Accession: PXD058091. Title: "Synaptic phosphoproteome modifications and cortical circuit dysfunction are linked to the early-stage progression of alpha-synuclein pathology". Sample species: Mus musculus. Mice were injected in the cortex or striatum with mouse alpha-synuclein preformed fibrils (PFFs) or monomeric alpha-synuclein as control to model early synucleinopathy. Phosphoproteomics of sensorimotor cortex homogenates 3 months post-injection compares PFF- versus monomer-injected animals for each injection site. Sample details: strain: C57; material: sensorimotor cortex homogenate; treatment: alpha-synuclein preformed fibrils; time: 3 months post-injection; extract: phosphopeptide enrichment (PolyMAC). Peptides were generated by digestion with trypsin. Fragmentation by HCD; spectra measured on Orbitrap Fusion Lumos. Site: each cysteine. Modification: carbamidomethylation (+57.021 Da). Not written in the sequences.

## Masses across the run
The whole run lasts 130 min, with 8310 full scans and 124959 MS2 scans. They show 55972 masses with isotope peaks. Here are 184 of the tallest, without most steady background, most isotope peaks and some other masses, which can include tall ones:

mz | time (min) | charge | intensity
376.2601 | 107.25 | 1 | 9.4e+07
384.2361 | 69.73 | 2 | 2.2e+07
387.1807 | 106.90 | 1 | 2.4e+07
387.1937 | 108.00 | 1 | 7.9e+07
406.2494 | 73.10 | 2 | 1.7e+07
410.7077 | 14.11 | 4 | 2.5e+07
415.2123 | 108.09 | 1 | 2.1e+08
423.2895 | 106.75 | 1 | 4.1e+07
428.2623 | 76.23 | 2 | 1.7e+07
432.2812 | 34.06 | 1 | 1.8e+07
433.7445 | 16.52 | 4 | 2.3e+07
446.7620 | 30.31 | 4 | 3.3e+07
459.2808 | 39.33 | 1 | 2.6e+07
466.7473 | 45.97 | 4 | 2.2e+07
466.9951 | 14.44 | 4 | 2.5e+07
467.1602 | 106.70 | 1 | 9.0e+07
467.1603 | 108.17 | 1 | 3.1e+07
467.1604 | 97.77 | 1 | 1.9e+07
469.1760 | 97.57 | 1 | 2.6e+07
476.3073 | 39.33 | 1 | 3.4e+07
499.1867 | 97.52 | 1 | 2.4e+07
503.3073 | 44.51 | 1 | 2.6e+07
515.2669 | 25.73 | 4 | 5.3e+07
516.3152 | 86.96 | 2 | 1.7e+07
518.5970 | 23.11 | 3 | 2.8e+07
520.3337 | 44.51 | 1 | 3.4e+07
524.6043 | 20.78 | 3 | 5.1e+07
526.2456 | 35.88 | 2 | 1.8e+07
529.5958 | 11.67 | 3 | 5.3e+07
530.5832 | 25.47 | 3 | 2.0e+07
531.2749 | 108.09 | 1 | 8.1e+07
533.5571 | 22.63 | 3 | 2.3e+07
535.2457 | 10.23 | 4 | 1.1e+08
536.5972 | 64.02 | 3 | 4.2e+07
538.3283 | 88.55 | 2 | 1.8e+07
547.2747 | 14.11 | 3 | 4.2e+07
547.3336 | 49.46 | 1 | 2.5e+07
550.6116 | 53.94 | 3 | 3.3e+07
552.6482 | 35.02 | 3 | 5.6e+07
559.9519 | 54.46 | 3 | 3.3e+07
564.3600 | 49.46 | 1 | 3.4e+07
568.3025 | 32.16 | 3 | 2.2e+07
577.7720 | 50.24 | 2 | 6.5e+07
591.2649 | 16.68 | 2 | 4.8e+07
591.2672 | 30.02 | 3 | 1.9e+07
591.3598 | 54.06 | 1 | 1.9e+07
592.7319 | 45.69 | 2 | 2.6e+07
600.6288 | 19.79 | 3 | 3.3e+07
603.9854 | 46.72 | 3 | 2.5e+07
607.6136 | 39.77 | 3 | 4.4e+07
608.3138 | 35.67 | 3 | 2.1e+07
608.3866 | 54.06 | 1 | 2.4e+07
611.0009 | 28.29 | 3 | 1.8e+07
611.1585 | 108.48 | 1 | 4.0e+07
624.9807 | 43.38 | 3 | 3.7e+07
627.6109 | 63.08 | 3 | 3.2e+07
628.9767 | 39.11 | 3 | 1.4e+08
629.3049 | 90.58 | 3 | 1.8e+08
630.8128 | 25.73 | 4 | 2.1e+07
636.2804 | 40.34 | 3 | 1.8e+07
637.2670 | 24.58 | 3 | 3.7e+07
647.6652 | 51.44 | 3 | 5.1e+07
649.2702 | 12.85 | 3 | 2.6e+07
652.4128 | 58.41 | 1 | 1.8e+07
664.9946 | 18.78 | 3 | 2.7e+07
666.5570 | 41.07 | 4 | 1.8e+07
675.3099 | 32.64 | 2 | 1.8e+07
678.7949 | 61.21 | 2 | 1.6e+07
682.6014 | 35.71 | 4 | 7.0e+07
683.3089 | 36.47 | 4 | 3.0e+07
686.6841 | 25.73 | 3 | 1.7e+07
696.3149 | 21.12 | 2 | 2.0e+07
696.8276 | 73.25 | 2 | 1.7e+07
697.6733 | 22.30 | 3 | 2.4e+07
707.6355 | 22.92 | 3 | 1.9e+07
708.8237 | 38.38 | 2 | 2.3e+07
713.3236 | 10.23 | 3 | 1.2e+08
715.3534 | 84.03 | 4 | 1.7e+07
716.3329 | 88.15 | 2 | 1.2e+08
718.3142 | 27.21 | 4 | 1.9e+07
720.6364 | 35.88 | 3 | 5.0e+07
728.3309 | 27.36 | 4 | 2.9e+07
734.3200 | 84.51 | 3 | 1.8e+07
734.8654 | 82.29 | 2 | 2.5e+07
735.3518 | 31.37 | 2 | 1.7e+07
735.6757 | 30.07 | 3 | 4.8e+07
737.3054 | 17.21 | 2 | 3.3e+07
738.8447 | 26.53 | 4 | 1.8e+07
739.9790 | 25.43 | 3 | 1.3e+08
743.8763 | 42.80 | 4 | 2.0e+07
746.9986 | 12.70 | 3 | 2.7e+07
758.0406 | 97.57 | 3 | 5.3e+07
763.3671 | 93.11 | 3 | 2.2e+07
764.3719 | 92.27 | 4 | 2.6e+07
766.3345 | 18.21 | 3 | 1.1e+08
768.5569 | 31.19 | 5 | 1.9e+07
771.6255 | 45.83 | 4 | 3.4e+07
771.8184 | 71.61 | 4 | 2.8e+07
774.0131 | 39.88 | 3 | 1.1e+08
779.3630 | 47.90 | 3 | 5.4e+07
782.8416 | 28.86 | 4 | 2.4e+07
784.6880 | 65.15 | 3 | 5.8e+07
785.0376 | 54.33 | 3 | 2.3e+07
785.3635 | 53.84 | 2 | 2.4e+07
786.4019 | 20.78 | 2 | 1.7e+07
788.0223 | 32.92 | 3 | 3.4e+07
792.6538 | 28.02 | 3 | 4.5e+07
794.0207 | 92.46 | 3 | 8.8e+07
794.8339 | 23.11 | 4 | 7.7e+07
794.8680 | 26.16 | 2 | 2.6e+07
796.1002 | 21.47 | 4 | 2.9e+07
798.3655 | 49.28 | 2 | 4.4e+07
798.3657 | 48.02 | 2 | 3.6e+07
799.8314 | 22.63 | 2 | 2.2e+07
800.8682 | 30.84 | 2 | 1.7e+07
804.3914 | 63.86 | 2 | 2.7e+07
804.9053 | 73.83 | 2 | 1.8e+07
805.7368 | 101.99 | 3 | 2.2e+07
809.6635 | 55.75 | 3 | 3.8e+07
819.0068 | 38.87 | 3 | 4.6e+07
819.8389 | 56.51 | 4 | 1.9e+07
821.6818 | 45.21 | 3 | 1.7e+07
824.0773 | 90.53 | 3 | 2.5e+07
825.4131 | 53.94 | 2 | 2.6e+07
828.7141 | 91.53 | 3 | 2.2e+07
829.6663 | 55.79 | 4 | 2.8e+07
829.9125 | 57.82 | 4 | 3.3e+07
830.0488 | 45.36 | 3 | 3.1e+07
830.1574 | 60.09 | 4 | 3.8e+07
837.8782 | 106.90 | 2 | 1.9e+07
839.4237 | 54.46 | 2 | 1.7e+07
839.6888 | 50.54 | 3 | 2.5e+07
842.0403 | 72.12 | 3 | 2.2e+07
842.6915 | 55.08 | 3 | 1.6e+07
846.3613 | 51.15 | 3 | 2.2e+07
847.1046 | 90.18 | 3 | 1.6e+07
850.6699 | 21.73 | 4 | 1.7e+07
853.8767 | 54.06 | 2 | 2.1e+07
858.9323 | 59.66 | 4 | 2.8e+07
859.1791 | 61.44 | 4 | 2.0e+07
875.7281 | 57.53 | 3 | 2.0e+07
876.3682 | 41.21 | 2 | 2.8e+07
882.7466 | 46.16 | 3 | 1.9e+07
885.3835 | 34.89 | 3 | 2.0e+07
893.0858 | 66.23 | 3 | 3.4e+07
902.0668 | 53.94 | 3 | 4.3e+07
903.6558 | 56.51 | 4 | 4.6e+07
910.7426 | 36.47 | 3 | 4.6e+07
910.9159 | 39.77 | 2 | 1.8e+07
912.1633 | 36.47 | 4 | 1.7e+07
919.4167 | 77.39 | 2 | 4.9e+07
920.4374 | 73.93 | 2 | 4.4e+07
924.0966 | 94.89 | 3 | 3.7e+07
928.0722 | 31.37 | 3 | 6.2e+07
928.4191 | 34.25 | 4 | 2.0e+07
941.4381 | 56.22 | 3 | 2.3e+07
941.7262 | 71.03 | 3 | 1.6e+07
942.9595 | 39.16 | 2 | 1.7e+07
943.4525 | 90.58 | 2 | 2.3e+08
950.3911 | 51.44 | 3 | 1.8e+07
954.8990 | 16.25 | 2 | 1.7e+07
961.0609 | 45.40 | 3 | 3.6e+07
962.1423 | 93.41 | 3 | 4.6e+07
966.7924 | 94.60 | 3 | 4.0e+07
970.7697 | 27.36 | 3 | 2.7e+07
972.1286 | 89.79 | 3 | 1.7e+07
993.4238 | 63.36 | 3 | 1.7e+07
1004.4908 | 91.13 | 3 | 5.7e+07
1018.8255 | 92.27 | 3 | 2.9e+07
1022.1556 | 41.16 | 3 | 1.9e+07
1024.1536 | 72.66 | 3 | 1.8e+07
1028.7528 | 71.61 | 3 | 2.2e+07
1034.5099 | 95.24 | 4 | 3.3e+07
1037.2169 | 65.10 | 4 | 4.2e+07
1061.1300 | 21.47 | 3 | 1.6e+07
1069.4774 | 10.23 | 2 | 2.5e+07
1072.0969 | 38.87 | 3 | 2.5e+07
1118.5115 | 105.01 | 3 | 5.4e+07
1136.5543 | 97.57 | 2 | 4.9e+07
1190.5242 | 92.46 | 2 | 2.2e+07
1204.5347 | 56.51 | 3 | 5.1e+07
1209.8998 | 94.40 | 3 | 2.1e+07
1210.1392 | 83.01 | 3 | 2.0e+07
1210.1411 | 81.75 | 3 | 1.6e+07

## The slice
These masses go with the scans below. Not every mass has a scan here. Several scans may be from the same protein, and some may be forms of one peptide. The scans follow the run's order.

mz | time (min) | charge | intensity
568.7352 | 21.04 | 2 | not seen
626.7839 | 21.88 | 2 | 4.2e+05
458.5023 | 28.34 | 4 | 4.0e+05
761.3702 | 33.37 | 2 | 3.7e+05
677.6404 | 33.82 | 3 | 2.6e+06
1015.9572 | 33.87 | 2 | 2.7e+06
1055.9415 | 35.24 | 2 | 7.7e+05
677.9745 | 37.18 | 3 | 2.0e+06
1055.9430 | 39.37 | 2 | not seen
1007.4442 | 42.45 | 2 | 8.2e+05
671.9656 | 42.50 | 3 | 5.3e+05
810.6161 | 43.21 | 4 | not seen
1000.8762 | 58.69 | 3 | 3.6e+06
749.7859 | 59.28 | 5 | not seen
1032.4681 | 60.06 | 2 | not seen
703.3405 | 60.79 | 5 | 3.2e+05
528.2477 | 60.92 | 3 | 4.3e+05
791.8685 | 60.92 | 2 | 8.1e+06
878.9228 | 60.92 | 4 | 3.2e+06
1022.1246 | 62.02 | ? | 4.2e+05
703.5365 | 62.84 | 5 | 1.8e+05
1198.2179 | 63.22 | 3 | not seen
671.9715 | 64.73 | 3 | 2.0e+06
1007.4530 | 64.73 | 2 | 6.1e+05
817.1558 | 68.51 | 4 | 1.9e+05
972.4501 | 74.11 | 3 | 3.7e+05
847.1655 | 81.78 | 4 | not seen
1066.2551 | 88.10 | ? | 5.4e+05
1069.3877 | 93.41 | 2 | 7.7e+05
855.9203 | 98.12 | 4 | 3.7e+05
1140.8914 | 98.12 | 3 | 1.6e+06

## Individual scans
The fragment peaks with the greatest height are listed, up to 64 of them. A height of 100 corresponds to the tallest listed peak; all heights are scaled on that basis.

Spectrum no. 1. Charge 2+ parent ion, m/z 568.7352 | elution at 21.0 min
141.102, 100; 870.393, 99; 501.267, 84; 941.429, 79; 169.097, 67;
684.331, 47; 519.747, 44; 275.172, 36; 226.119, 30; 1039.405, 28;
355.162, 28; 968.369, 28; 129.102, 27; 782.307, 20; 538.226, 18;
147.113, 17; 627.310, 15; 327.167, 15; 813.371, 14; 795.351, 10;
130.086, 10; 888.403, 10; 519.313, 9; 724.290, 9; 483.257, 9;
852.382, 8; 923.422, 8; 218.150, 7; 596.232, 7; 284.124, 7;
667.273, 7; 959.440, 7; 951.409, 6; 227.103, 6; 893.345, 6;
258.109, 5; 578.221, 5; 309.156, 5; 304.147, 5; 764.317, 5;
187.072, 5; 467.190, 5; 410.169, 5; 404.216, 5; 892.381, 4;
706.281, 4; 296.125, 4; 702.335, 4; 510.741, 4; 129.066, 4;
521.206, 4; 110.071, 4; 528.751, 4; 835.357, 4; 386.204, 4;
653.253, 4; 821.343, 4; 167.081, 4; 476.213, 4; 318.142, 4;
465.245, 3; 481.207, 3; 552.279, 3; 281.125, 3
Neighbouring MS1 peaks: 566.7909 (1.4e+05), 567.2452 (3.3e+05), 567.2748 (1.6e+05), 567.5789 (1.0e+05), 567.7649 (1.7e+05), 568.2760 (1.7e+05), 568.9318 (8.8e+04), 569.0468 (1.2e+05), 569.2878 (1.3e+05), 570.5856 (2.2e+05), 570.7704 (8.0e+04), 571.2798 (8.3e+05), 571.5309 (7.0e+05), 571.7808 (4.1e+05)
First choice: PAGEGGS[Phospho]PEGAK [0.99]
What each peak is:
147.113: y(1) +K
218.150: y(2) +A
275.172: y(3) +G
404.216: y(4) +E
501.267: y(5) +P
782.307: y(8) +GGS[Phospho]
968.369: y(10) +GE
1039.405: y(11) +A
169.097: b(2) +PA
226.119: b(3) +G
355.162: b(4) +E
129.102: y(1)-18
130.086: y(1)-17
386.204: y(4)-18
483.257: y(5)-18
627.310: y(7)-98
684.331: y(8)-98
813.371: y(9)-98
893.345: y(9)-18
870.393: y(10)-98
941.429: y(11)-98
538.226: b(7)-98
764.317: b(9)-98
821.343: b(10)-98
892.381: b(11)-98
141.102: a(2)
327.167: a(4)
519.747: p-98^2
129.066: internal AG
187.072: internal GE
227.103: internal PE
258.109: internal AGE
284.124: internal PEG

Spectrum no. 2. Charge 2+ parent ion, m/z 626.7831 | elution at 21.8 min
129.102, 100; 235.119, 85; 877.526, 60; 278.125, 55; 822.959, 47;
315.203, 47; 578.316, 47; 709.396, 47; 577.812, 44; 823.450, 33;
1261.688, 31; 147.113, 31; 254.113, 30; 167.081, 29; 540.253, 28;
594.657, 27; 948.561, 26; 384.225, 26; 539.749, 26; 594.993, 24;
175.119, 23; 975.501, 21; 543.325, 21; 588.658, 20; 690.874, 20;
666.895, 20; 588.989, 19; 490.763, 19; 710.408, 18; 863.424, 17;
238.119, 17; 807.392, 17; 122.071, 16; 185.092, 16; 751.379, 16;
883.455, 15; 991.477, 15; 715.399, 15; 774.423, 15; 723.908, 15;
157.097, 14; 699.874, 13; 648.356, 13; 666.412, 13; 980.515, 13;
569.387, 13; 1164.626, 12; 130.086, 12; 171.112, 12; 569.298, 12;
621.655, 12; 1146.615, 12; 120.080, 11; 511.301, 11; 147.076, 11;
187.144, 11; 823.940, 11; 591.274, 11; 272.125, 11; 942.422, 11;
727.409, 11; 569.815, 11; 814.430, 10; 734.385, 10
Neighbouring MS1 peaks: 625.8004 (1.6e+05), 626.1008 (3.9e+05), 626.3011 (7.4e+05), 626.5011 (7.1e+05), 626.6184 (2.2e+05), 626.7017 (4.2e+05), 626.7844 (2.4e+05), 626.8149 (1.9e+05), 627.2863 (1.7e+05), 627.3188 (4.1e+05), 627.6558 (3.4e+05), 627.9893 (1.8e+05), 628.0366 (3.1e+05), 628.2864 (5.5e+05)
First choice: SSPS[Phospho]SPSPTLGR [0.80]; or SSPSS[Phospho]PSPTLGR [0.15]
What each peak is (top candidate):
175.119: y(1) +R
543.325: y(5)
727.409: y(7) +PS
539.749: y(10)^2 +PS[Phospho]S
272.125: b(3) +SSP
709.396: y(7)-18
883.455: y(9)-98
980.515: y(10)-98
490.763: y(10)-98^2
254.113: b(3)-18
147.076: a(2)
540.253: y(10)^2+i

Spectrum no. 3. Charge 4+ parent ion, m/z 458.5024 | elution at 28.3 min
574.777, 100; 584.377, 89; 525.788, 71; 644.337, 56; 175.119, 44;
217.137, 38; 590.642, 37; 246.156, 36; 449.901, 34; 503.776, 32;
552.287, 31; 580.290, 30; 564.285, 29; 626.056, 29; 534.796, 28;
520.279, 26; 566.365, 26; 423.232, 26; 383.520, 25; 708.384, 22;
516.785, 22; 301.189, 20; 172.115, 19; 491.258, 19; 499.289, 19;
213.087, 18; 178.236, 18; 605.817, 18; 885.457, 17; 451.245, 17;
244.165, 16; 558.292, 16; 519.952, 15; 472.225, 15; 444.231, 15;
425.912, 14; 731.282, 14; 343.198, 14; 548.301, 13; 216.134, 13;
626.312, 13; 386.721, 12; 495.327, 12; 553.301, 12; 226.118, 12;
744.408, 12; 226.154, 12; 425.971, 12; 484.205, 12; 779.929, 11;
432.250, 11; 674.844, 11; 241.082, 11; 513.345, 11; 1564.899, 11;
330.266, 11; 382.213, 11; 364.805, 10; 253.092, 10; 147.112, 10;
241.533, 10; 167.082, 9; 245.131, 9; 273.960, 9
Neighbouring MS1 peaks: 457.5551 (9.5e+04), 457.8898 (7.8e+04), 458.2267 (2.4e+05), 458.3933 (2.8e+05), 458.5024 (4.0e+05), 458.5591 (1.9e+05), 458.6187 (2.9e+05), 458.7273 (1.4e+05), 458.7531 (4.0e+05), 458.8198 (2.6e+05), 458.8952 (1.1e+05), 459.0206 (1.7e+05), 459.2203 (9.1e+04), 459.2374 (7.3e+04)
First choice: KLIGTAVPQRTS[Phospho]PTGPK [0.80]; or KLIGTAVPQRT[Phospho]SPTGPK [0.10]
What each peak is (top candidate):
147.112: y(1) +K
244.165: y(2) +P
301.189: y(3) +G
499.289: y(5) +PT
574.777: y(10)^2
383.520: y(10)^3
513.345: b(5)
584.377: b(6) +A
226.154: y(2)-18
525.788: y(10)-98^2
495.327: b(5)-18
566.365: b(6)-18
343.198: internal IGTA

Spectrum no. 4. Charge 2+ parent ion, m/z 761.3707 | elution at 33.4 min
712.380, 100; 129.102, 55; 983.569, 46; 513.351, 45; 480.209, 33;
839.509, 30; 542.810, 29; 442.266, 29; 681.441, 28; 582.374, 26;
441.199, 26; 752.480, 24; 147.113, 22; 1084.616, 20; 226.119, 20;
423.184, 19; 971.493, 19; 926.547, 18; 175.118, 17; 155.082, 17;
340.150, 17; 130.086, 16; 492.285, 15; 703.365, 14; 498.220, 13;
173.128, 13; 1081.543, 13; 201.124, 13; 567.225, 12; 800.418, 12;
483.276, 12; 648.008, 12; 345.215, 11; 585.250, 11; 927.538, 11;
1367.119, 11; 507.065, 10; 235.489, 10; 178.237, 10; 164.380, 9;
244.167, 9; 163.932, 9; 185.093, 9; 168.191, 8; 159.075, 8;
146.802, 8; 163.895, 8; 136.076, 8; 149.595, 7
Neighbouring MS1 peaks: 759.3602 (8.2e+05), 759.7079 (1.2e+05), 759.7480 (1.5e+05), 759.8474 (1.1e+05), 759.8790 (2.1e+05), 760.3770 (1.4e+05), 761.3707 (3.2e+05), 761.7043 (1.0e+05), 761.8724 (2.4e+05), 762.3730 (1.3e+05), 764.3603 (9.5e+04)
First choice: [Gln->pyro-Glu]-QEVTGSSAVS[Phospho]PIRK [0.99]
What each peak is:
147.113: y(1) +K
513.351: y(4) +PIR
1081.543: y(10)
340.150: b(3) +[Gln->pyro-Glu]-QEV
441.199: b(4) +T
498.220: b(5) +G
585.250: b(6) +S
129.102: y(1)-18
130.086: y(1)-17
582.374: y(5)-98
681.441: y(6)-98
752.480: y(7)-98
839.509: y(8)-98
926.547: y(9)-98
983.569: y(10)-98
492.285: y(10)-98^2
1084.616: y(11)-98
542.810: y(11)-98^2
423.184: b(4)-18
480.209: b(5)-18
712.380: p-98^2
159.075: internal TG
173.128: internal VT-28
201.124: internal VT

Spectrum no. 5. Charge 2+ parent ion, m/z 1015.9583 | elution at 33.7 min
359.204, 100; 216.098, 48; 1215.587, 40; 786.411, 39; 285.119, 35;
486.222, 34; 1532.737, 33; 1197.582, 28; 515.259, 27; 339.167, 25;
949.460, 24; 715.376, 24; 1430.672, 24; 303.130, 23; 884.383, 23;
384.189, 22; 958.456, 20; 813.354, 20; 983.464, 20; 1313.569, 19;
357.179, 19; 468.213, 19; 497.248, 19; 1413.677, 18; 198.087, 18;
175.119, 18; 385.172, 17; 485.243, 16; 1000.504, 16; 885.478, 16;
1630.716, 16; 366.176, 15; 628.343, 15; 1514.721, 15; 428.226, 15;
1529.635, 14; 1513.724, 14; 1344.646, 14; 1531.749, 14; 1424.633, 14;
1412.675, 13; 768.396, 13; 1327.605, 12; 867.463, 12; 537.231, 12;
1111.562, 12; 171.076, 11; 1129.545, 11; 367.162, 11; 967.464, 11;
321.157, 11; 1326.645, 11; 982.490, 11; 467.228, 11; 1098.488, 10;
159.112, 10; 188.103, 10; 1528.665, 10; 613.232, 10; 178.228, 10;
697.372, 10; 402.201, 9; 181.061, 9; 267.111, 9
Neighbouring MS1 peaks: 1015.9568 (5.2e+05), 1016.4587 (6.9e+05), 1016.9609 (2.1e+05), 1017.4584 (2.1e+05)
First choice: QSSVTSQSQDVASLSS[Phospho]PSR [0.95]
What each peak is:
175.119: y(1) +R
359.204: y(3) +PS
613.232: y(5) +SS[Phospho]
813.354: y(7) +SL
884.383: y(8) +A
983.464: y(9) +V
1098.488: y(10) +D
1313.569: y(12) +SQ
1528.665: y(14) +SQ
216.098: b(2) +QS
303.130: b(3) +S
402.201: b(4) +V
428.226: y(4)-98
515.259: y(5)-98
628.343: y(6)-98
715.376: y(7)-98
786.411: y(8)-98
885.478: y(9)-98
1000.504: y(10)-98
1215.587: y(12)-98
1424.633: y(13)-17
1430.672: y(14)-98
1531.749: y(15)-98
198.087: b(2)-18
285.119: b(3)-18
384.189: b(4)-18
385.172: b(4)-17
485.243: b(5)-18
486.222: b(5)-17
188.103: a(2)

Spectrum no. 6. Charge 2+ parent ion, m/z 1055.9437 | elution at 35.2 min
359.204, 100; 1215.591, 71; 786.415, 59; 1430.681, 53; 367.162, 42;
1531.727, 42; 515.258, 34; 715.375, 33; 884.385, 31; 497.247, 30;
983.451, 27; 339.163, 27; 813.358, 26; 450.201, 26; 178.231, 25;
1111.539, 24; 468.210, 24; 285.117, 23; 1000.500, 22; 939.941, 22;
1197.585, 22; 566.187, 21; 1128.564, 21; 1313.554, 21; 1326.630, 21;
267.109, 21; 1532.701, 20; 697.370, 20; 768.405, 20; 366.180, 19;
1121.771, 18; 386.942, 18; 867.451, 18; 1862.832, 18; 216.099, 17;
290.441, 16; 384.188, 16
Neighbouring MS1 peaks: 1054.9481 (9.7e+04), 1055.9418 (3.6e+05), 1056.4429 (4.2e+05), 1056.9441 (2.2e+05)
Compared with scan 5, the neutral mass is about 79.97 Da heavier. Recurring here: scan 5's b(2), y(3), y(7), y(8), y(9) and y(12).
First choice: QSS[Phospho]VTSQSQDVASLSS[Phospho]PSR [0.60]; or QS[Phospho]SVTSQSQDVASLSS[Phospho]PSR [0.30]
What each peak is (top candidate):
359.204: y(3) +PSR
813.358: y(7)
884.385: y(8) +A
983.451: y(9) +V
1313.554: y(12) +SQD
216.099: b(2) +QS
515.258: y(5)-98
715.375: y(7)-98
786.415: y(8)-98
1000.500: y(10)-98
1128.564: y(11)-98
1215.591: y(12)-98
1430.681: y(14)-98
1531.727: y(15)-98
285.117: b(3)-98
384.188: b(4)-98
566.187: b(5)-17

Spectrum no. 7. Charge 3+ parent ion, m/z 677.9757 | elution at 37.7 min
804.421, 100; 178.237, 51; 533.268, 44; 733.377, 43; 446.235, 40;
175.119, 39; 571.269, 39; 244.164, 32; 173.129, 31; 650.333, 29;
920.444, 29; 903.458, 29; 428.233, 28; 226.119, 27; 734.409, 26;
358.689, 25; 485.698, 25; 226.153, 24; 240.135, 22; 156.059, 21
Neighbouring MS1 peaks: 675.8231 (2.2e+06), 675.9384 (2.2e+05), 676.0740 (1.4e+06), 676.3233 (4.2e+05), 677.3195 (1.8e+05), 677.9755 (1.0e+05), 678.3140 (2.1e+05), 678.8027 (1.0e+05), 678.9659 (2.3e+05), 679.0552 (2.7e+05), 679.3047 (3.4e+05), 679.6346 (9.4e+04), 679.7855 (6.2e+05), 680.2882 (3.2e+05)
First choice: QSSVTS[Phospho]QSQDVASLSSPSR as its M+1 isotope [0.20]; or QSS[Phospho]VTSQSQDVASLSSPSR as its M+1 isotope [0.20]; or QSSVTSQS[Phospho]QDVASLSSPSR as its M+1 isotope [0.20]; or QS[Phospho]SVTSQSQDVASLSSPSR as its M+1 isotope [0.20]
What each peak is (top candidate):
175.119: y(1) +R
446.235: y(4) +SPS
533.268: y(5) +S
733.377: y(7) +SL
804.421: y(8) +A

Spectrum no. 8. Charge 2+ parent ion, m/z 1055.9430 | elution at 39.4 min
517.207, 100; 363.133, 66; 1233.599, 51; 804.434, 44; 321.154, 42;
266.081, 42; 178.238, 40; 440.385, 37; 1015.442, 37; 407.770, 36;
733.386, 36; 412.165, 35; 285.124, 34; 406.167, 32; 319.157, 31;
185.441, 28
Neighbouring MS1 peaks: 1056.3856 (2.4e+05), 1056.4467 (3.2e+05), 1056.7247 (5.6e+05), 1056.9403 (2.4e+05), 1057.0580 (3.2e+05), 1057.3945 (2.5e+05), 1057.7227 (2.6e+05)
First choice: QSS[Phospho]VTS[Phospho]QSQDVASLSSPSR [0.15]; or QSS[Phospho]VT[Phospho]SQSQDVASLSSPSR [0.10]; or QSSVT[Phospho]S[Phospho]QSQDVASLSSPSR [0.10]; or QS[Phospho]SVT[Phospho]SQSQDVASLSSPSR [0.10]
What each peak is (top candidate):
733.386: y(7)
804.434: y(8) +A
1233.599: y(12)
285.124: b(3)-98

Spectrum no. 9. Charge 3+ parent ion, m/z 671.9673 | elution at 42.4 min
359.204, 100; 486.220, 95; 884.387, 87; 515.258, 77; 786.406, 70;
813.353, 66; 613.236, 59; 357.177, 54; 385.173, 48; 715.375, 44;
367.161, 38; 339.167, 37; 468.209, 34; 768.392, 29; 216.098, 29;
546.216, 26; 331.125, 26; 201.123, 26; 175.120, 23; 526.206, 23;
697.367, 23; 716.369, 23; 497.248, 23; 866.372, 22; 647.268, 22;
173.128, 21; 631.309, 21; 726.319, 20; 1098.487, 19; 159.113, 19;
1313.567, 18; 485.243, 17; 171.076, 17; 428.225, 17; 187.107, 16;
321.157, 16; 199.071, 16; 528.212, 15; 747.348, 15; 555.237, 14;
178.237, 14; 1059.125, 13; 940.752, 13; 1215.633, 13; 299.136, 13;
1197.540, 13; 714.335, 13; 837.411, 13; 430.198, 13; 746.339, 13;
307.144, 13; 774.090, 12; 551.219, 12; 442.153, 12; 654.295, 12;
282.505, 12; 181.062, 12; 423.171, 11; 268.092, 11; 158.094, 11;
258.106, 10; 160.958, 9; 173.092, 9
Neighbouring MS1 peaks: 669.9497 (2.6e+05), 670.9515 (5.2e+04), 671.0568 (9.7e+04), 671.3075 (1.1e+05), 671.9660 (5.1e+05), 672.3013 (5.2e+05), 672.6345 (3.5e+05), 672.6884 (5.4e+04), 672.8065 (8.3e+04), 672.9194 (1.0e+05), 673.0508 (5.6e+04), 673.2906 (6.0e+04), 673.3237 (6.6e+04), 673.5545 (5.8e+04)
Against scan 5, the neutral mass is about 17.02 Da lighter. Recurring here: that scan's y(1), y(3), y(5), y(7), y(8), y(10) and y(12). Shifted by that mass: that scan's b(2) to 199.071, b(4) to 385.173.
First choice: [Gln->pyro-Glu]-QSSVTSQSQDVASLSS[Phospho]PSR [0.99]
What each peak is:
175.120: y(1) +R
359.204: y(3) +PS
526.206: y(4) +S[Phospho]
613.236: y(5) +S
726.319: y(6) +L
813.353: y(7) +S
884.387: y(8) +A
1098.487: y(10) +DV
1313.567: y(12) +SQ
199.071: b(2) +[Gln->pyro-Glu]-QS
385.173: b(4) +SV
486.220: b(5) +T
158.094: y(1)-17
428.225: y(4)-98
515.258: y(5)-98
715.375: y(7)-98
786.406: y(8)-98
866.372: y(8)-18
181.062: b(2)-18
268.092: b(3)-18
367.161: b(4)-18
468.209: b(5)-18
555.237: b(6)-18
171.076: a(2)
258.106: a(3)
357.177: a(4)
159.113: internal SV-28
173.128: internal VT-28
187.107: internal SV
201.123: internal VT
216.098: internal SQ
331.125: internal SQD

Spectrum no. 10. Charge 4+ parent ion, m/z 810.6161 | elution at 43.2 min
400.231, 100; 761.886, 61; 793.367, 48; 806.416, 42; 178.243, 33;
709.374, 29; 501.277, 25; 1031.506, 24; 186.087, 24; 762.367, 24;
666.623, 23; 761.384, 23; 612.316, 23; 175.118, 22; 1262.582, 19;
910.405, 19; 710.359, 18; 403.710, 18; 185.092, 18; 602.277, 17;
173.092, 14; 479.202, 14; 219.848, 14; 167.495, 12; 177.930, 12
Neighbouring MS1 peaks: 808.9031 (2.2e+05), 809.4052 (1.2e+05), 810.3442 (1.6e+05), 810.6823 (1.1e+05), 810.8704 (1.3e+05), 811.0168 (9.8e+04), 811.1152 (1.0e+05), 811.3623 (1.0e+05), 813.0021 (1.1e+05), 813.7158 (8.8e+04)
First choice: [Acetyl]-AGQPSHMPHGGS[Phospho]PNHLCHALGPAPPPDPQR [0.30]; or [Acetyl]-AGQPS[Phospho]HMPHGGSPNHLCHALGPAPPPDPQR [0.25]
What each peak is (top candidate):
175.118: y(1) +R
400.231: y(3) +PQ
612.316: y(5) +PD
709.374: y(6) +P
806.416: y(7) +P
403.710: y(7)^2
602.277: b(6)-18

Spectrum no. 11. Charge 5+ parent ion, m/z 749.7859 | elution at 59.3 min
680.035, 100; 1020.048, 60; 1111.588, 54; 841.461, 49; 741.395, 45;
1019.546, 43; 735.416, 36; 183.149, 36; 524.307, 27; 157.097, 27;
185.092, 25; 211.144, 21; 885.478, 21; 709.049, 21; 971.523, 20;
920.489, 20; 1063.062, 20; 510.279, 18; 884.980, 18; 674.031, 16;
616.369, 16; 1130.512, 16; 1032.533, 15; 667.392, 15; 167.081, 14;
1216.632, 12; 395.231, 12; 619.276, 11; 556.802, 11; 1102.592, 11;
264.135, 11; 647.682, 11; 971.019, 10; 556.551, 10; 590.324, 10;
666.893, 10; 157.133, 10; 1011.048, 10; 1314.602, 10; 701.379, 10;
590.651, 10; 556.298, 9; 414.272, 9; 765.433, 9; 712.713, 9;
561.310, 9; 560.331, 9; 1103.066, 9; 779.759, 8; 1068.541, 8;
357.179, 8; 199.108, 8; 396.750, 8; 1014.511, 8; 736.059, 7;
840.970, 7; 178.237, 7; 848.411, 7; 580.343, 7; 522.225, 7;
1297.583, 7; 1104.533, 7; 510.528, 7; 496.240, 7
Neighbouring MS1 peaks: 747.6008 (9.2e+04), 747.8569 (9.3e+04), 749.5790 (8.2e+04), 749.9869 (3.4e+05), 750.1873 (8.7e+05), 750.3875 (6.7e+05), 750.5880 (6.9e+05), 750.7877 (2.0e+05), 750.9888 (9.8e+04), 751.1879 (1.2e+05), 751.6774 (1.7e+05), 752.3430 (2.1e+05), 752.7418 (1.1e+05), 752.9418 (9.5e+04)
First choice: IAKTPS[Phospho]PPEEPSPLPSPTASPNHTLAPASPAPVRPR [0.85]
What each peak is:
396.750: y(7)^2
524.307: y(10)^2 +PAS
616.369: y(12)^2 +LA
666.893: y(13)^2 +T
735.416: y(14)^2 +H
840.970: y(16)^2 +PN
414.272: b(4)
1130.512: b(10)
1314.602: b(12) +PS
1102.592: y(22)-17^2
580.343: b(6)-98
1032.533: b(10)-98
1216.632: b(12)-98
1297.583: b(12)-17
157.133: a(2)
667.392: y(13)^2+i

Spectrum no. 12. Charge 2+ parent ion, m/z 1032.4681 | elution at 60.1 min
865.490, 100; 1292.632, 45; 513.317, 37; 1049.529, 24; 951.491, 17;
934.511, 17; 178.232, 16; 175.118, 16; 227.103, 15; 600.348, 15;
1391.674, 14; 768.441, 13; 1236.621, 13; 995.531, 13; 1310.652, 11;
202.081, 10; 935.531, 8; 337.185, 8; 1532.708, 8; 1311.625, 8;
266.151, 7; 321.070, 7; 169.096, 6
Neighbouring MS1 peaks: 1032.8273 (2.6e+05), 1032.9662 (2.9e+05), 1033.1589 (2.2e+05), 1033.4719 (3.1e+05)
First choice: NSAGGTSVGWDS[Phospho]PPASPLQR [0.90]
What each peak is:
175.118: y(1) +R
513.317: y(4) +PLQ
600.348: y(5) +S
768.441: y(7) +PA
865.490: y(8) +P
202.081: b(2) +NS
934.511: y(9)-98
1049.529: y(10)-98
1292.632: y(12)-98
169.096: internal PA
266.151: internal PPA

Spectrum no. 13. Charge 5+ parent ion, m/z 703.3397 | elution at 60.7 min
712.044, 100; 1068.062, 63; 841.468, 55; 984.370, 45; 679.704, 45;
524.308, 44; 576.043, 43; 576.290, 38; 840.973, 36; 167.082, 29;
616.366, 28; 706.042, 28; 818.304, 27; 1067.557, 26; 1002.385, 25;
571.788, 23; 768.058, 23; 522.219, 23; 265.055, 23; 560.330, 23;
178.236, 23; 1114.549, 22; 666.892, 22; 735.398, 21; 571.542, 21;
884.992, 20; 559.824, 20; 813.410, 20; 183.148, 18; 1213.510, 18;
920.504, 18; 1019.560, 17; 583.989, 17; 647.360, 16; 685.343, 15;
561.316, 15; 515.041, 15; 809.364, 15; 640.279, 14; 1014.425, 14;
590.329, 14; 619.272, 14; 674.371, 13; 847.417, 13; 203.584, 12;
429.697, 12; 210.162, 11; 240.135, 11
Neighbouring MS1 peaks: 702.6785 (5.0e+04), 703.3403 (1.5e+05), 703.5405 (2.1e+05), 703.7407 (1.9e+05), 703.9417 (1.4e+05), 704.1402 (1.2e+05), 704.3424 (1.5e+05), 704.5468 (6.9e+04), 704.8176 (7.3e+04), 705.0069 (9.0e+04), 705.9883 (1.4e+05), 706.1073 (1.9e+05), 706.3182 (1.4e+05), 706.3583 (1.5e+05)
First choice: TPS[Phospho]PPEEPSPLPS[Phospho]PTASPNHTLAPASPAPVRPR [0.20]; or TPS[Phospho]PPEEPSPLPSPTAS[Phospho]PNHTLAPASPAPVRPR [0.20]; or T[Phospho]PSPPEEPSPLPS[Phospho]PTASPNHTLAPASPAPVRPR [0.15]; or T[Phospho]PSPPEEPSPLPSPTAS[Phospho]PNHTLAPASPAPVRPR [0.10]
What each peak is (top candidate):
524.308: y(10)^2
559.824: y(11)^2 +A
616.366: y(12)^2 +L
666.892: y(13)^2 +T
840.973: y(16)^2 +PNH
647.360: y(19)^3 +TAS
679.704: y(20)^3 +P
818.304: b(7)
1002.385: b(9) +PS
984.370: b(9)-18
1114.549: b(11)-98
240.135: internal APA
560.330: y(11)^2+i
841.468: y(16)^2+i

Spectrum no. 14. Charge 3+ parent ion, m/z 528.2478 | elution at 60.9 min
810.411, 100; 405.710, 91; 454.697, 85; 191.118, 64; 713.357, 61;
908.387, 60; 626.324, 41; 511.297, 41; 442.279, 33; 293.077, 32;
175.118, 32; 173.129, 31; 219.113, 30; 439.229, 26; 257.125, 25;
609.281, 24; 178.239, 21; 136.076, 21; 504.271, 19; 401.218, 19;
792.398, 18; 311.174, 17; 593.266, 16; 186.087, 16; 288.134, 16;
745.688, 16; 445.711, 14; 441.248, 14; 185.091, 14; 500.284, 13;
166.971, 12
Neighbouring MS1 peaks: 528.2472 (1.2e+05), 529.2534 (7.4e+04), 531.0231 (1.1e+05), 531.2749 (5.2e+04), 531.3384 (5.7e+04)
First choice: AFSIQGAPSDS[Phospho]GPLR [0.99]
What each peak is:
175.118: y(1) +R
442.279: y(4) +GPL
609.281: y(5) +S[Phospho]
908.387: y(8) +PSD
454.697: y(8)^2
219.113: b(2) +AF
511.297: y(5)-98
626.324: y(6)-98
713.357: y(7)-98
810.411: y(8)-98
405.710: y(8)-98^2
288.134: b(3)-18
401.218: b(4)-18
191.118: a(2)
185.091: internal PS
186.087: internal QG
257.125: internal QGA

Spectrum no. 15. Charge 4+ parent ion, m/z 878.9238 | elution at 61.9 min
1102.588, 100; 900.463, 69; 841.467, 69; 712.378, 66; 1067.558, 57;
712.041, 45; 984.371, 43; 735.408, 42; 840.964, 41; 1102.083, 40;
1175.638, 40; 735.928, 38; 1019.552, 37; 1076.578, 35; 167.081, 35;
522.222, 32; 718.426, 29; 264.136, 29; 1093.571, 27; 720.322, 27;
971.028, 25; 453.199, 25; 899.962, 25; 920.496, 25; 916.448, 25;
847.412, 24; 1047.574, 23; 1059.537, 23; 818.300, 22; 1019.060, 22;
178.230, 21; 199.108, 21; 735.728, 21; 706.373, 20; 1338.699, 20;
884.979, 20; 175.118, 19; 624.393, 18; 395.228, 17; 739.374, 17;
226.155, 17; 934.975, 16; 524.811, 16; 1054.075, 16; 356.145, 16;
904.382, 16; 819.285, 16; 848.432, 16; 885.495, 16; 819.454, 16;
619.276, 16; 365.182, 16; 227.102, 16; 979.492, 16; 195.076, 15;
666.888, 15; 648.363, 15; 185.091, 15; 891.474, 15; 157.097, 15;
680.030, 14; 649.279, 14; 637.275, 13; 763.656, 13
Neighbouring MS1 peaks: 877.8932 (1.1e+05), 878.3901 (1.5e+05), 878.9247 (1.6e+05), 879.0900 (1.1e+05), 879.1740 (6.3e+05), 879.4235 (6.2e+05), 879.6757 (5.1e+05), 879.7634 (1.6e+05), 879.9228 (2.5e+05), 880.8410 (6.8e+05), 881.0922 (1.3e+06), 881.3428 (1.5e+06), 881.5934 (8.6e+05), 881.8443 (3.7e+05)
Relative to scan 11, the neutral mass is about 232.23 Da lighter. Recurring here: that scan's y(13)^2, y(14)^2 and y(16)^2.
First choice: TPS[Phospho]PPEEPSPLPS[Phospho]PTASPNHTLAPASPAPVRPR [0.55]; or TPS[Phospho]PPEEPSPLPSPTAS[Phospho]PNHTLAPASPAPVRPR [0.15]; or TPS[Phospho]PPEEPS[Phospho]PLPSPTASPNHTLAPASPAPVRPR [0.10]
What each peak is (top candidate):
175.118: y(1) +R
624.393: y(5)
666.888: y(13)^2
735.408: y(14)^2 +H
840.964: y(16)^2 +PN
1019.060: y(20)^2
199.108: b(2) +TP
818.300: b(7)
1102.083: y(22)-98^2
365.182: b(4)-98
720.322: b(7)-98
984.371: b(9)-18
841.467: y(16)^2+i
1019.552: y(20)^2+i
1102.588: y(22)-98^2+i

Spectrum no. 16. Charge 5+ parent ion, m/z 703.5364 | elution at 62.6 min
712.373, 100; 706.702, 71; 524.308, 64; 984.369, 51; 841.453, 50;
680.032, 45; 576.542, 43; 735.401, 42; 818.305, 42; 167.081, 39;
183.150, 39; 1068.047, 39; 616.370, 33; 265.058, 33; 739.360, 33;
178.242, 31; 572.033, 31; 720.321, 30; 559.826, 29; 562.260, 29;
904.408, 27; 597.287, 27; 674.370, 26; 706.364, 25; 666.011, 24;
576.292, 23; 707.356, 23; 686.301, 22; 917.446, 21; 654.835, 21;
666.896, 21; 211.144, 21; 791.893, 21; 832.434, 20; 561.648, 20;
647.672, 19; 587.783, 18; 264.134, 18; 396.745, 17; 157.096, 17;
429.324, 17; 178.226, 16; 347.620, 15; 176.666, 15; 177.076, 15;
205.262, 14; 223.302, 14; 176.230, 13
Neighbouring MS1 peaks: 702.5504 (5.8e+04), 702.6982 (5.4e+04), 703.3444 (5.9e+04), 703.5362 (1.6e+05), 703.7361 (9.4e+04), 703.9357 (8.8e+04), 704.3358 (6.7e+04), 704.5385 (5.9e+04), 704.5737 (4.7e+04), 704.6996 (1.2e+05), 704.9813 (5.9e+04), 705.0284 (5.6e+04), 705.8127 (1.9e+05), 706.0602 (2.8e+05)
First choice: T[Phospho]PSPPEEPS[Phospho]PLPSPTASPN[Deamidated]HTLAPASPAPVRPR [0.30]; or TPS[Phospho]PPEEPSPLPSPTAS[Phospho]PNHTLAPASPAPVRPR as its M+1 isotope [0.15]; or T[Phospho]PSPPEEPSPLPSPTAS[Phospho]PNHTLAPASPAPVRPR as its M+1 isotope [0.10]; or TPS[Phospho]PPEEPSPLPS[Phospho]PTASPNHTLAPASPAPVRPR as its M+1 isotope [0.10]
What each peak is (top candidate):
396.745: y(7)^2
524.308: y(10)^2 +PAS
559.826: y(11)^2 +A
616.370: y(12)^2 +L
666.896: y(13)^2 +T
841.453: y(16)^2 +PN[Deamidated]H
647.672: y(19)^3 +TAS
680.032: y(20)^3 +P
818.305: b(7)
720.321: b(7)-98
984.369: b(9)-98

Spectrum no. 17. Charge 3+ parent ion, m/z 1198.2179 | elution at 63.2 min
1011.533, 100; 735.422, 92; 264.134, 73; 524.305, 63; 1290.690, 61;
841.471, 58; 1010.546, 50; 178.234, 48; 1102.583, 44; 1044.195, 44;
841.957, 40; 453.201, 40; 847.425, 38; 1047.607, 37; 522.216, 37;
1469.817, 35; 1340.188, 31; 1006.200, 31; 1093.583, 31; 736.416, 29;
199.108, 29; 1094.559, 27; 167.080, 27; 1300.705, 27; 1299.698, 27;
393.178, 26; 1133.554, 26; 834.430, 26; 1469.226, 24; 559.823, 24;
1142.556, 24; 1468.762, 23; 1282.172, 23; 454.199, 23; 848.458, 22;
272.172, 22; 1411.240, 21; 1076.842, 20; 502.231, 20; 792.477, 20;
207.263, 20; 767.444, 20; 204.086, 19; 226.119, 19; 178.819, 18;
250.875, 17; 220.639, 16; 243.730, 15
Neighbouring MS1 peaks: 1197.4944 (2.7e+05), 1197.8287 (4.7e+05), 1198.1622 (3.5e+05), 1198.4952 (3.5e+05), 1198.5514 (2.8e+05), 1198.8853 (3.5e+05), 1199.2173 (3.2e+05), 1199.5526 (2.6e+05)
First choice: TPS[Phospho]PPEEPS[Phospho]PLPS[Phospho]PTASPNHTLAPASPAPVRPR [0.15]; or TPS[Phospho]PPEEPS[Phospho]PLPSPTAS[Phospho]PNHTLAPASPAPVRPR [0.10]; or TPS[Phospho]PPEEPSPLPS[Phospho]PTAS[Phospho]PNHTLAPASPAPVRPR [0.10]; or TPSPPEEPS[Phospho]PLPS[Phospho]PTAS[Phospho]PNHTLAPASPAPVRPR [0.05]
What each peak is (top candidate):
272.172: y(2) +PR
792.477: y(7)
1047.607: y(10) +PAS
524.305: y(10)^2
559.823: y(11)^2 +A
1469.817: y(14) +HTL
735.422: y(14)^2
199.108: b(2) +TP
1010.546: y(20)-17^2
1142.556: y(22)-17^2

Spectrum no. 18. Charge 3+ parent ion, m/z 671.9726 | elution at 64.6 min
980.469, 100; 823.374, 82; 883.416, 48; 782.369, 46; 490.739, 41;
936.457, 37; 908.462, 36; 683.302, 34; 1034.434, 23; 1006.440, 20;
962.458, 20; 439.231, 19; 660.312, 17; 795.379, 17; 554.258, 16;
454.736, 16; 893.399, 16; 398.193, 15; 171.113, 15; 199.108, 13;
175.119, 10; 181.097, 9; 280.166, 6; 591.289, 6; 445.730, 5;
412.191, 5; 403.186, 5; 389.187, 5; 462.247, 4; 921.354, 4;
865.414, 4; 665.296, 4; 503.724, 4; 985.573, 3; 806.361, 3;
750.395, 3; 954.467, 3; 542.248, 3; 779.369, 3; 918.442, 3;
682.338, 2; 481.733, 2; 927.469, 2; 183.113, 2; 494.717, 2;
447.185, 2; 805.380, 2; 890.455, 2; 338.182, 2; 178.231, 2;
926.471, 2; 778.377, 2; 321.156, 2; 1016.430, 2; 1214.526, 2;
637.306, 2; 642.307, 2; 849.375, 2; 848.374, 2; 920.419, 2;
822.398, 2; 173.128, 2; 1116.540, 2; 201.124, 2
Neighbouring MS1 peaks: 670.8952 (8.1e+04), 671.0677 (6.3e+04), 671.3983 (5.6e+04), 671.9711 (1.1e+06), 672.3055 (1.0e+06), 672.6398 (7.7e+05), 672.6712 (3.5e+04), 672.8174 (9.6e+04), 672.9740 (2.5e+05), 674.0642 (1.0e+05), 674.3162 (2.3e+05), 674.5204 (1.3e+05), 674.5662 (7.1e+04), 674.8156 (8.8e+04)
First choice: GTFRES[Phospho]YIPTVEDTYR [0.99]
What each peak is:
175.119: y(1) +R
338.182: y(2) +Y
439.231: y(3) +T
554.258: y(4) +D
683.302: y(5) +E
782.369: y(6) +V
883.416: y(7) +T
980.469: y(8) +P
490.739: y(8)^2
462.247: b(4)
591.289: b(5) +E
921.354: b(7) +S[Phospho]Y
1034.434: b(8) +I
321.156: y(2)-17
665.296: y(5)-18
865.414: y(7)-18
962.458: y(8)-18
481.733: y(8)-18^2
660.312: b(6)-98
823.374: b(7)-98
412.191: b(7)-98^2
936.457: b(8)-98
1016.430: b(8)-18
1214.526: b(10)-18
1006.440: a(8)
171.113: internal PT-28
173.128: internal TV-28
181.097: internal PT-18
183.113: internal TV-18
199.108: internal PT
201.124: internal TV
542.248: internal PTVED

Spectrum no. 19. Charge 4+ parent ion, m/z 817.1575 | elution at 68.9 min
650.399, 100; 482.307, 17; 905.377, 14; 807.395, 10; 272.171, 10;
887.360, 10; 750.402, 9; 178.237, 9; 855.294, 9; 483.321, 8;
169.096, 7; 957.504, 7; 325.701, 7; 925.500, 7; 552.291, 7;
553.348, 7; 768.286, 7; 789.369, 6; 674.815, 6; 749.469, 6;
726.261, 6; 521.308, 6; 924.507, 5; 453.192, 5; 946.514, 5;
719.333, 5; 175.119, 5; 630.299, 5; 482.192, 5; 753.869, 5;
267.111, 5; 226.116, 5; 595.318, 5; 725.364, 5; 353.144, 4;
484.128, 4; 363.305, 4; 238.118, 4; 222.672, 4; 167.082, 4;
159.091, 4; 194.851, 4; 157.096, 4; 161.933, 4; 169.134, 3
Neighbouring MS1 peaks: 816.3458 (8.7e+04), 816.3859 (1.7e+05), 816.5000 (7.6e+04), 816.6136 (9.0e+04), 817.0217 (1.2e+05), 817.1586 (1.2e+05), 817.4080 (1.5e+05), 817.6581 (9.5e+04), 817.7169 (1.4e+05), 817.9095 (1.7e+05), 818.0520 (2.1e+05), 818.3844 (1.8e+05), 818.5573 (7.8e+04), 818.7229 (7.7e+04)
First choice: KPKKTSFDQDSDVDIFPSDFTSEPPALPR as its M+1 isotope [0.55]
What each peak is:
175.119: y(1) +R
272.171: y(2) +P
553.348: y(5) +PAL
650.399: y(6) +P
325.701: y(6)^2

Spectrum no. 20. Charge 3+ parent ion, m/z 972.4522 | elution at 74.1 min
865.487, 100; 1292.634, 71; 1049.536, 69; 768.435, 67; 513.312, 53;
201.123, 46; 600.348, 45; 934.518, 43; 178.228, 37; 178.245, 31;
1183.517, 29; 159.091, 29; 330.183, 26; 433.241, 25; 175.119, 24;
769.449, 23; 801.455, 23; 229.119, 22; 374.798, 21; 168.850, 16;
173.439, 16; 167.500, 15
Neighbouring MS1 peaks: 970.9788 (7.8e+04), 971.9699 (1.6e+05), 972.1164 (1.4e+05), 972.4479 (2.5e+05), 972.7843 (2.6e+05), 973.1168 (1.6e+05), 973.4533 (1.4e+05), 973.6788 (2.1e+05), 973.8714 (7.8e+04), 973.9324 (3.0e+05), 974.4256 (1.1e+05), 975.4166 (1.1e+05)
First choice: EVSPYFKNSAGGTSVGWDS[Phospho]PPASPLQR as its M+1 isotope [0.90]
What each peak is:
175.119: y(1) +R
513.312: y(4) +PLQ
600.348: y(5) +S
768.435: y(7) +PA
865.487: y(8) +P
433.241: y(8)^2
229.119: b(2) +EV
934.518: y(9)-98
1049.536: y(10)-98
1292.634: y(12)-98
201.123: a(2)
159.091: imm W

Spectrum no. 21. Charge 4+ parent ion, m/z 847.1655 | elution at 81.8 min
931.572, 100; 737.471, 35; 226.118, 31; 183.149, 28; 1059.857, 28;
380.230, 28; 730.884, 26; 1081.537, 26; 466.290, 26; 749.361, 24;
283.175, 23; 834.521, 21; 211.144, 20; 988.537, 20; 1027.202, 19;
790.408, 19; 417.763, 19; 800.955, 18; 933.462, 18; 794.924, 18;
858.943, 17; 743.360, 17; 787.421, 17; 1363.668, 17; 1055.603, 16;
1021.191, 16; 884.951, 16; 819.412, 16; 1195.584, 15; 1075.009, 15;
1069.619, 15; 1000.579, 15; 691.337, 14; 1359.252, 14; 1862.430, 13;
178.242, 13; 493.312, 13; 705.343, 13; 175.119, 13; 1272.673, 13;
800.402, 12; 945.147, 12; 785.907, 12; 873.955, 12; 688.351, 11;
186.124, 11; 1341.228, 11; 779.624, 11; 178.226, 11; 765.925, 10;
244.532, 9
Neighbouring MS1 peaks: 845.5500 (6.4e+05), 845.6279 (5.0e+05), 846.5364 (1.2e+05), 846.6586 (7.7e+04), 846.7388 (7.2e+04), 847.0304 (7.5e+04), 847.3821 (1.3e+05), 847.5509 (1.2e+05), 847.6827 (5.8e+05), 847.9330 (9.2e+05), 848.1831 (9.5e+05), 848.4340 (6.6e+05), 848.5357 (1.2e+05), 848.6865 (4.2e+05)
First choice: no confident match

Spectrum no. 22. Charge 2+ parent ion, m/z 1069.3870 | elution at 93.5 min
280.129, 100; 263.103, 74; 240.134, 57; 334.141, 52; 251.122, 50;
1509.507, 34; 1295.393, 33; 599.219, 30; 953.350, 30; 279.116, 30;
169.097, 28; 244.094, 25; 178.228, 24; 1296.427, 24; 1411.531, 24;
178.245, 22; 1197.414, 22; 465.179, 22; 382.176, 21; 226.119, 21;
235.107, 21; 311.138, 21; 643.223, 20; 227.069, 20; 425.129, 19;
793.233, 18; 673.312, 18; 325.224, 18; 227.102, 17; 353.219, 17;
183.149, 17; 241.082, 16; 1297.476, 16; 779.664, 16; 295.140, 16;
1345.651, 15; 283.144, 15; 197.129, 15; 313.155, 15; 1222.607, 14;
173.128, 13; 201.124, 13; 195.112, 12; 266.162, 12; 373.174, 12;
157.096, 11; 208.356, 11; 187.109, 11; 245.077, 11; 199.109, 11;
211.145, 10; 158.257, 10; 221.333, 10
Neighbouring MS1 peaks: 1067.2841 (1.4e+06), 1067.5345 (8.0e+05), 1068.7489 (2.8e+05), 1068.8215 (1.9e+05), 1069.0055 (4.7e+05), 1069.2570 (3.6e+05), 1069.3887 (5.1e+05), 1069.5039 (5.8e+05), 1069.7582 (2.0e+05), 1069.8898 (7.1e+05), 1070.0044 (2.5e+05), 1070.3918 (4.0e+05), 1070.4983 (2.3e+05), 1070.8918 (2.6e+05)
First choice: YFAES[Phospho]DEEEDVDFAMFN [0.90]
What each peak is:
280.129: y(2) +FN
311.138: b(2) +YF
382.176: b(3) +A
1295.393: b(10)
263.103: y(2)-17
465.179: y(4)-17
953.350: b(8)-98
1197.414: b(10)-98
283.144: a(2)
334.141: internal DFA

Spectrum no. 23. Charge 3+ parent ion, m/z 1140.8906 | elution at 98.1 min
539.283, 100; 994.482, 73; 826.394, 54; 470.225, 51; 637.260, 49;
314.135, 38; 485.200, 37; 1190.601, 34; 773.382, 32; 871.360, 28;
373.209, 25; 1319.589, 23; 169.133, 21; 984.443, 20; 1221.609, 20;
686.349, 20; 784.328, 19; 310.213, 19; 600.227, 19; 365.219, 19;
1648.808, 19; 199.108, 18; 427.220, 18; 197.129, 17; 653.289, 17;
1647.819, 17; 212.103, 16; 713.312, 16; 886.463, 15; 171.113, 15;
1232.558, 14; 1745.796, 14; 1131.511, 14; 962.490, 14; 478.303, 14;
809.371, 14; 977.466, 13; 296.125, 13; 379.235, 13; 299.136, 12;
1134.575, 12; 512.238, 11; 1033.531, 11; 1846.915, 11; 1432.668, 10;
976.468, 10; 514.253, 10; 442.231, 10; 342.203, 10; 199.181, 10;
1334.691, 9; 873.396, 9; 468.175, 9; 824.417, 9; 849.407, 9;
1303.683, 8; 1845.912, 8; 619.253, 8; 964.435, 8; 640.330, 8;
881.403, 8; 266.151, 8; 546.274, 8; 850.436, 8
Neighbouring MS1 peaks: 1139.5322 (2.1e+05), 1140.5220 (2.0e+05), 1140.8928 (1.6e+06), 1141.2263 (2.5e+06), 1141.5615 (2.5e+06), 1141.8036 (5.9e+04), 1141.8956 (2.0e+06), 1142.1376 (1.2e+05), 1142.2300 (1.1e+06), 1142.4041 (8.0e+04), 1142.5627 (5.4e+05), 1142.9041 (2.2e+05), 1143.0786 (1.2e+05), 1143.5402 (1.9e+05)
First choice: ILDPNSGEPAPVLSSPTPTDLSTFLSFPS[Phospho]PEK [0.99]
What each peak is:
373.209: y(3) +PEK
637.260: y(5) +PS[Phospho]
784.328: y(6) +F
871.360: y(7) +S
984.443: y(8) +L
1131.511: y(9) +F
1232.558: y(10) +T
1319.589: y(11) +S
1432.668: y(12) +L
1745.796: y(15) +PTD
873.396: y(15)^2
342.203: b(3) +ILD
640.330: b(6) +PNS
826.394: b(8) +GE
994.482: b(10) +PA
1190.601: b(12) +PV
1303.683: b(13) +L
442.231: y(4)-98
539.283: y(5)-98
619.253: y(5)-18
686.349: y(6)-98
773.382: y(7)-98
886.463: y(8)-98
1033.531: y(9)-98
1134.575: y(10)-98
1221.609: y(11)-98
1334.691: y(12)-98
1647.819: y(15)-98
824.417: y(15)-98^2
1845.912: y(17)-98
809.371: b(8)-17
976.468: b(10)-18
977.466: b(10)-17
199.181: a(2)
169.133: internal PV-28
171.113: internal PT-28
197.129: internal PV
199.108: internal PT
212.103: internal PN
266.151: internal PAP
296.125: internal PTD-18
299.136: internal PNS
310.213: internal PVL
314.135: internal PTD
365.219: internal PAPV
427.220: internal PTDL
478.303: internal PAPVL
485.200: internal PNSGE
512.238: internal PTPTD
514.253: internal PTDLS
1846.915: y(17)-98+i

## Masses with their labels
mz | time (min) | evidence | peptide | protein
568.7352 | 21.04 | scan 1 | PAGEGGS[Phospho]PEGAK | Amph
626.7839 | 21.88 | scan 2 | SSPS[Phospho]SPSPTLGR (site uncertain) | Tmem245
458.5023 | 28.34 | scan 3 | KLIGTAVPQRTS[Phospho]PTGPK (site uncertain) | Mapre3
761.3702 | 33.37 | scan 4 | [Gln->pyro-Glu]-QEVTGSSAVS[Phospho]PIRK | Cnksr2
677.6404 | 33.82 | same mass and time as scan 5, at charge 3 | QSSVTSQSQDVASLSS[Phospho]PSR | Atp2b2
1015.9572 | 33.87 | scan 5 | QSSVTSQSQDVASLSS[Phospho]PSR | Atp2b2
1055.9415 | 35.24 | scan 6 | QSS[Phospho]VTSQSQDVASLSS[Phospho]PSR (site uncertain) | Atp2b2
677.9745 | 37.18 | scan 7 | QSSVTS[Phospho]QSQDVASLSSPSR as its M+1 isotope (only a guess) | Atp2b2, if the peptide is right
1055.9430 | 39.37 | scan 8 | QSS[Phospho]VTS[Phospho]QSQDVASLSSPSR (only a guess) | Atp2b2, if the peptide is right
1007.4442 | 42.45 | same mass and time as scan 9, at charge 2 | [Gln->pyro-Glu]-QSSVTSQSQDVASLSS[Phospho]PSR | Atp2b2
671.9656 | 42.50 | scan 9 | [Gln->pyro-Glu]-QSSVTSQSQDVASLSS[Phospho]PSR | Atp2b2
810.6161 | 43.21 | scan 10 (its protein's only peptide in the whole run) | [Acetyl]-AGQPSHMPHGGS[Phospho]PNHLCHALGPAPPPDPQR (only a guess) | Nek6, if the peptide is right (rests on one peptide)
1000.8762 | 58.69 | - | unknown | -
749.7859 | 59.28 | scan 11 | IAKTPS[Phospho]PPEEPSPLPSPTASPNHTLAPASPAPVRPR | Amph
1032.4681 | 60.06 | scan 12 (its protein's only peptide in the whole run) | NSAGGTSVGWDS[Phospho]PPASPLQR | Snta1 (rests on one peptide)
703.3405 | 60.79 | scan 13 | TPS[Phospho]PPEEPSPLPS[Phospho]PTASPNHTLAPASPAPVRPR (only a guess) | Amph, if the peptide is right
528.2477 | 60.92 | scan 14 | AFSIQGAPSDS[Phospho]GPLR | Amph
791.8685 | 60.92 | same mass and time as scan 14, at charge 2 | AFSIQGAPSDS[Phospho]GPLR | Amph
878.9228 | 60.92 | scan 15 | TPS[Phospho]PPEEPSPLPS[Phospho]PTASPNHTLAPASPAPVRPR (uncertain) | Amph, if the peptide is right
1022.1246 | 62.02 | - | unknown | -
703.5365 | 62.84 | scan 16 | T[Phospho]PSPPEEPS[Phospho]PLPSPTASPN[Deamidated]HTLAPASPAPVRPR (only a guess) | Amph, if the peptide is right
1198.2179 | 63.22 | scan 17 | TPS[Phospho]PPEEPS[Phospho]PLPS[Phospho]PTASPNHTLAPASPAPVRPR (only a guess) | Amph, if the peptide is right
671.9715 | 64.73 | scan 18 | GTFRES[Phospho]YIPTVEDTYR | Diras2
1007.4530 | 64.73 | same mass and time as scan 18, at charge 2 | GTFRES[Phospho]YIPTVEDTYR | Diras2
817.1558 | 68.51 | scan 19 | KPKKTSFDQDSDVDIFPSDFTSEPPALPR as its M+1 isotope (uncertain) | Top2b, if the peptide is right
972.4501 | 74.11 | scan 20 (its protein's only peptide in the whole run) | EVSPYFKNSAGGTSVGWDS[Phospho]PPASPLQR as its M+1 isotope | Snta1 (rests on one peptide)
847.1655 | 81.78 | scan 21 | unknown | -
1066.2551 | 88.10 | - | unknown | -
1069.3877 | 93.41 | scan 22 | YFAES[Phospho]DEEEDVDFAMFN | Top2b
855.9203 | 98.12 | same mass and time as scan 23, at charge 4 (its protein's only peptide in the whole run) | ILDPNSGEPAPVLSSPTPTDLSTFLSFPS[Phospho]PEK | Rangap1 (rests on one peptide)
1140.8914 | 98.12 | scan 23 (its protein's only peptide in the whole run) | ILDPNSGEPAPVLSSPTPTDLSTFLSFPS[Phospho]PEK | Rangap1 (rests on one peptide)

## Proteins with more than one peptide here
- Scans 1, 11 and 14: 3 peptides of Amphiphysin (Amph, Q7TQF7). These scans cover residues 242-292 and 494-505 of its 686 residues. Scans 13, 15, 16 and 17 may belong here too.
- Scans 12 and 20: 2 peptides of Alpha-1-syntrophin (Snta1, Q61234). These scans cover residues 165-191 of its 503 residues.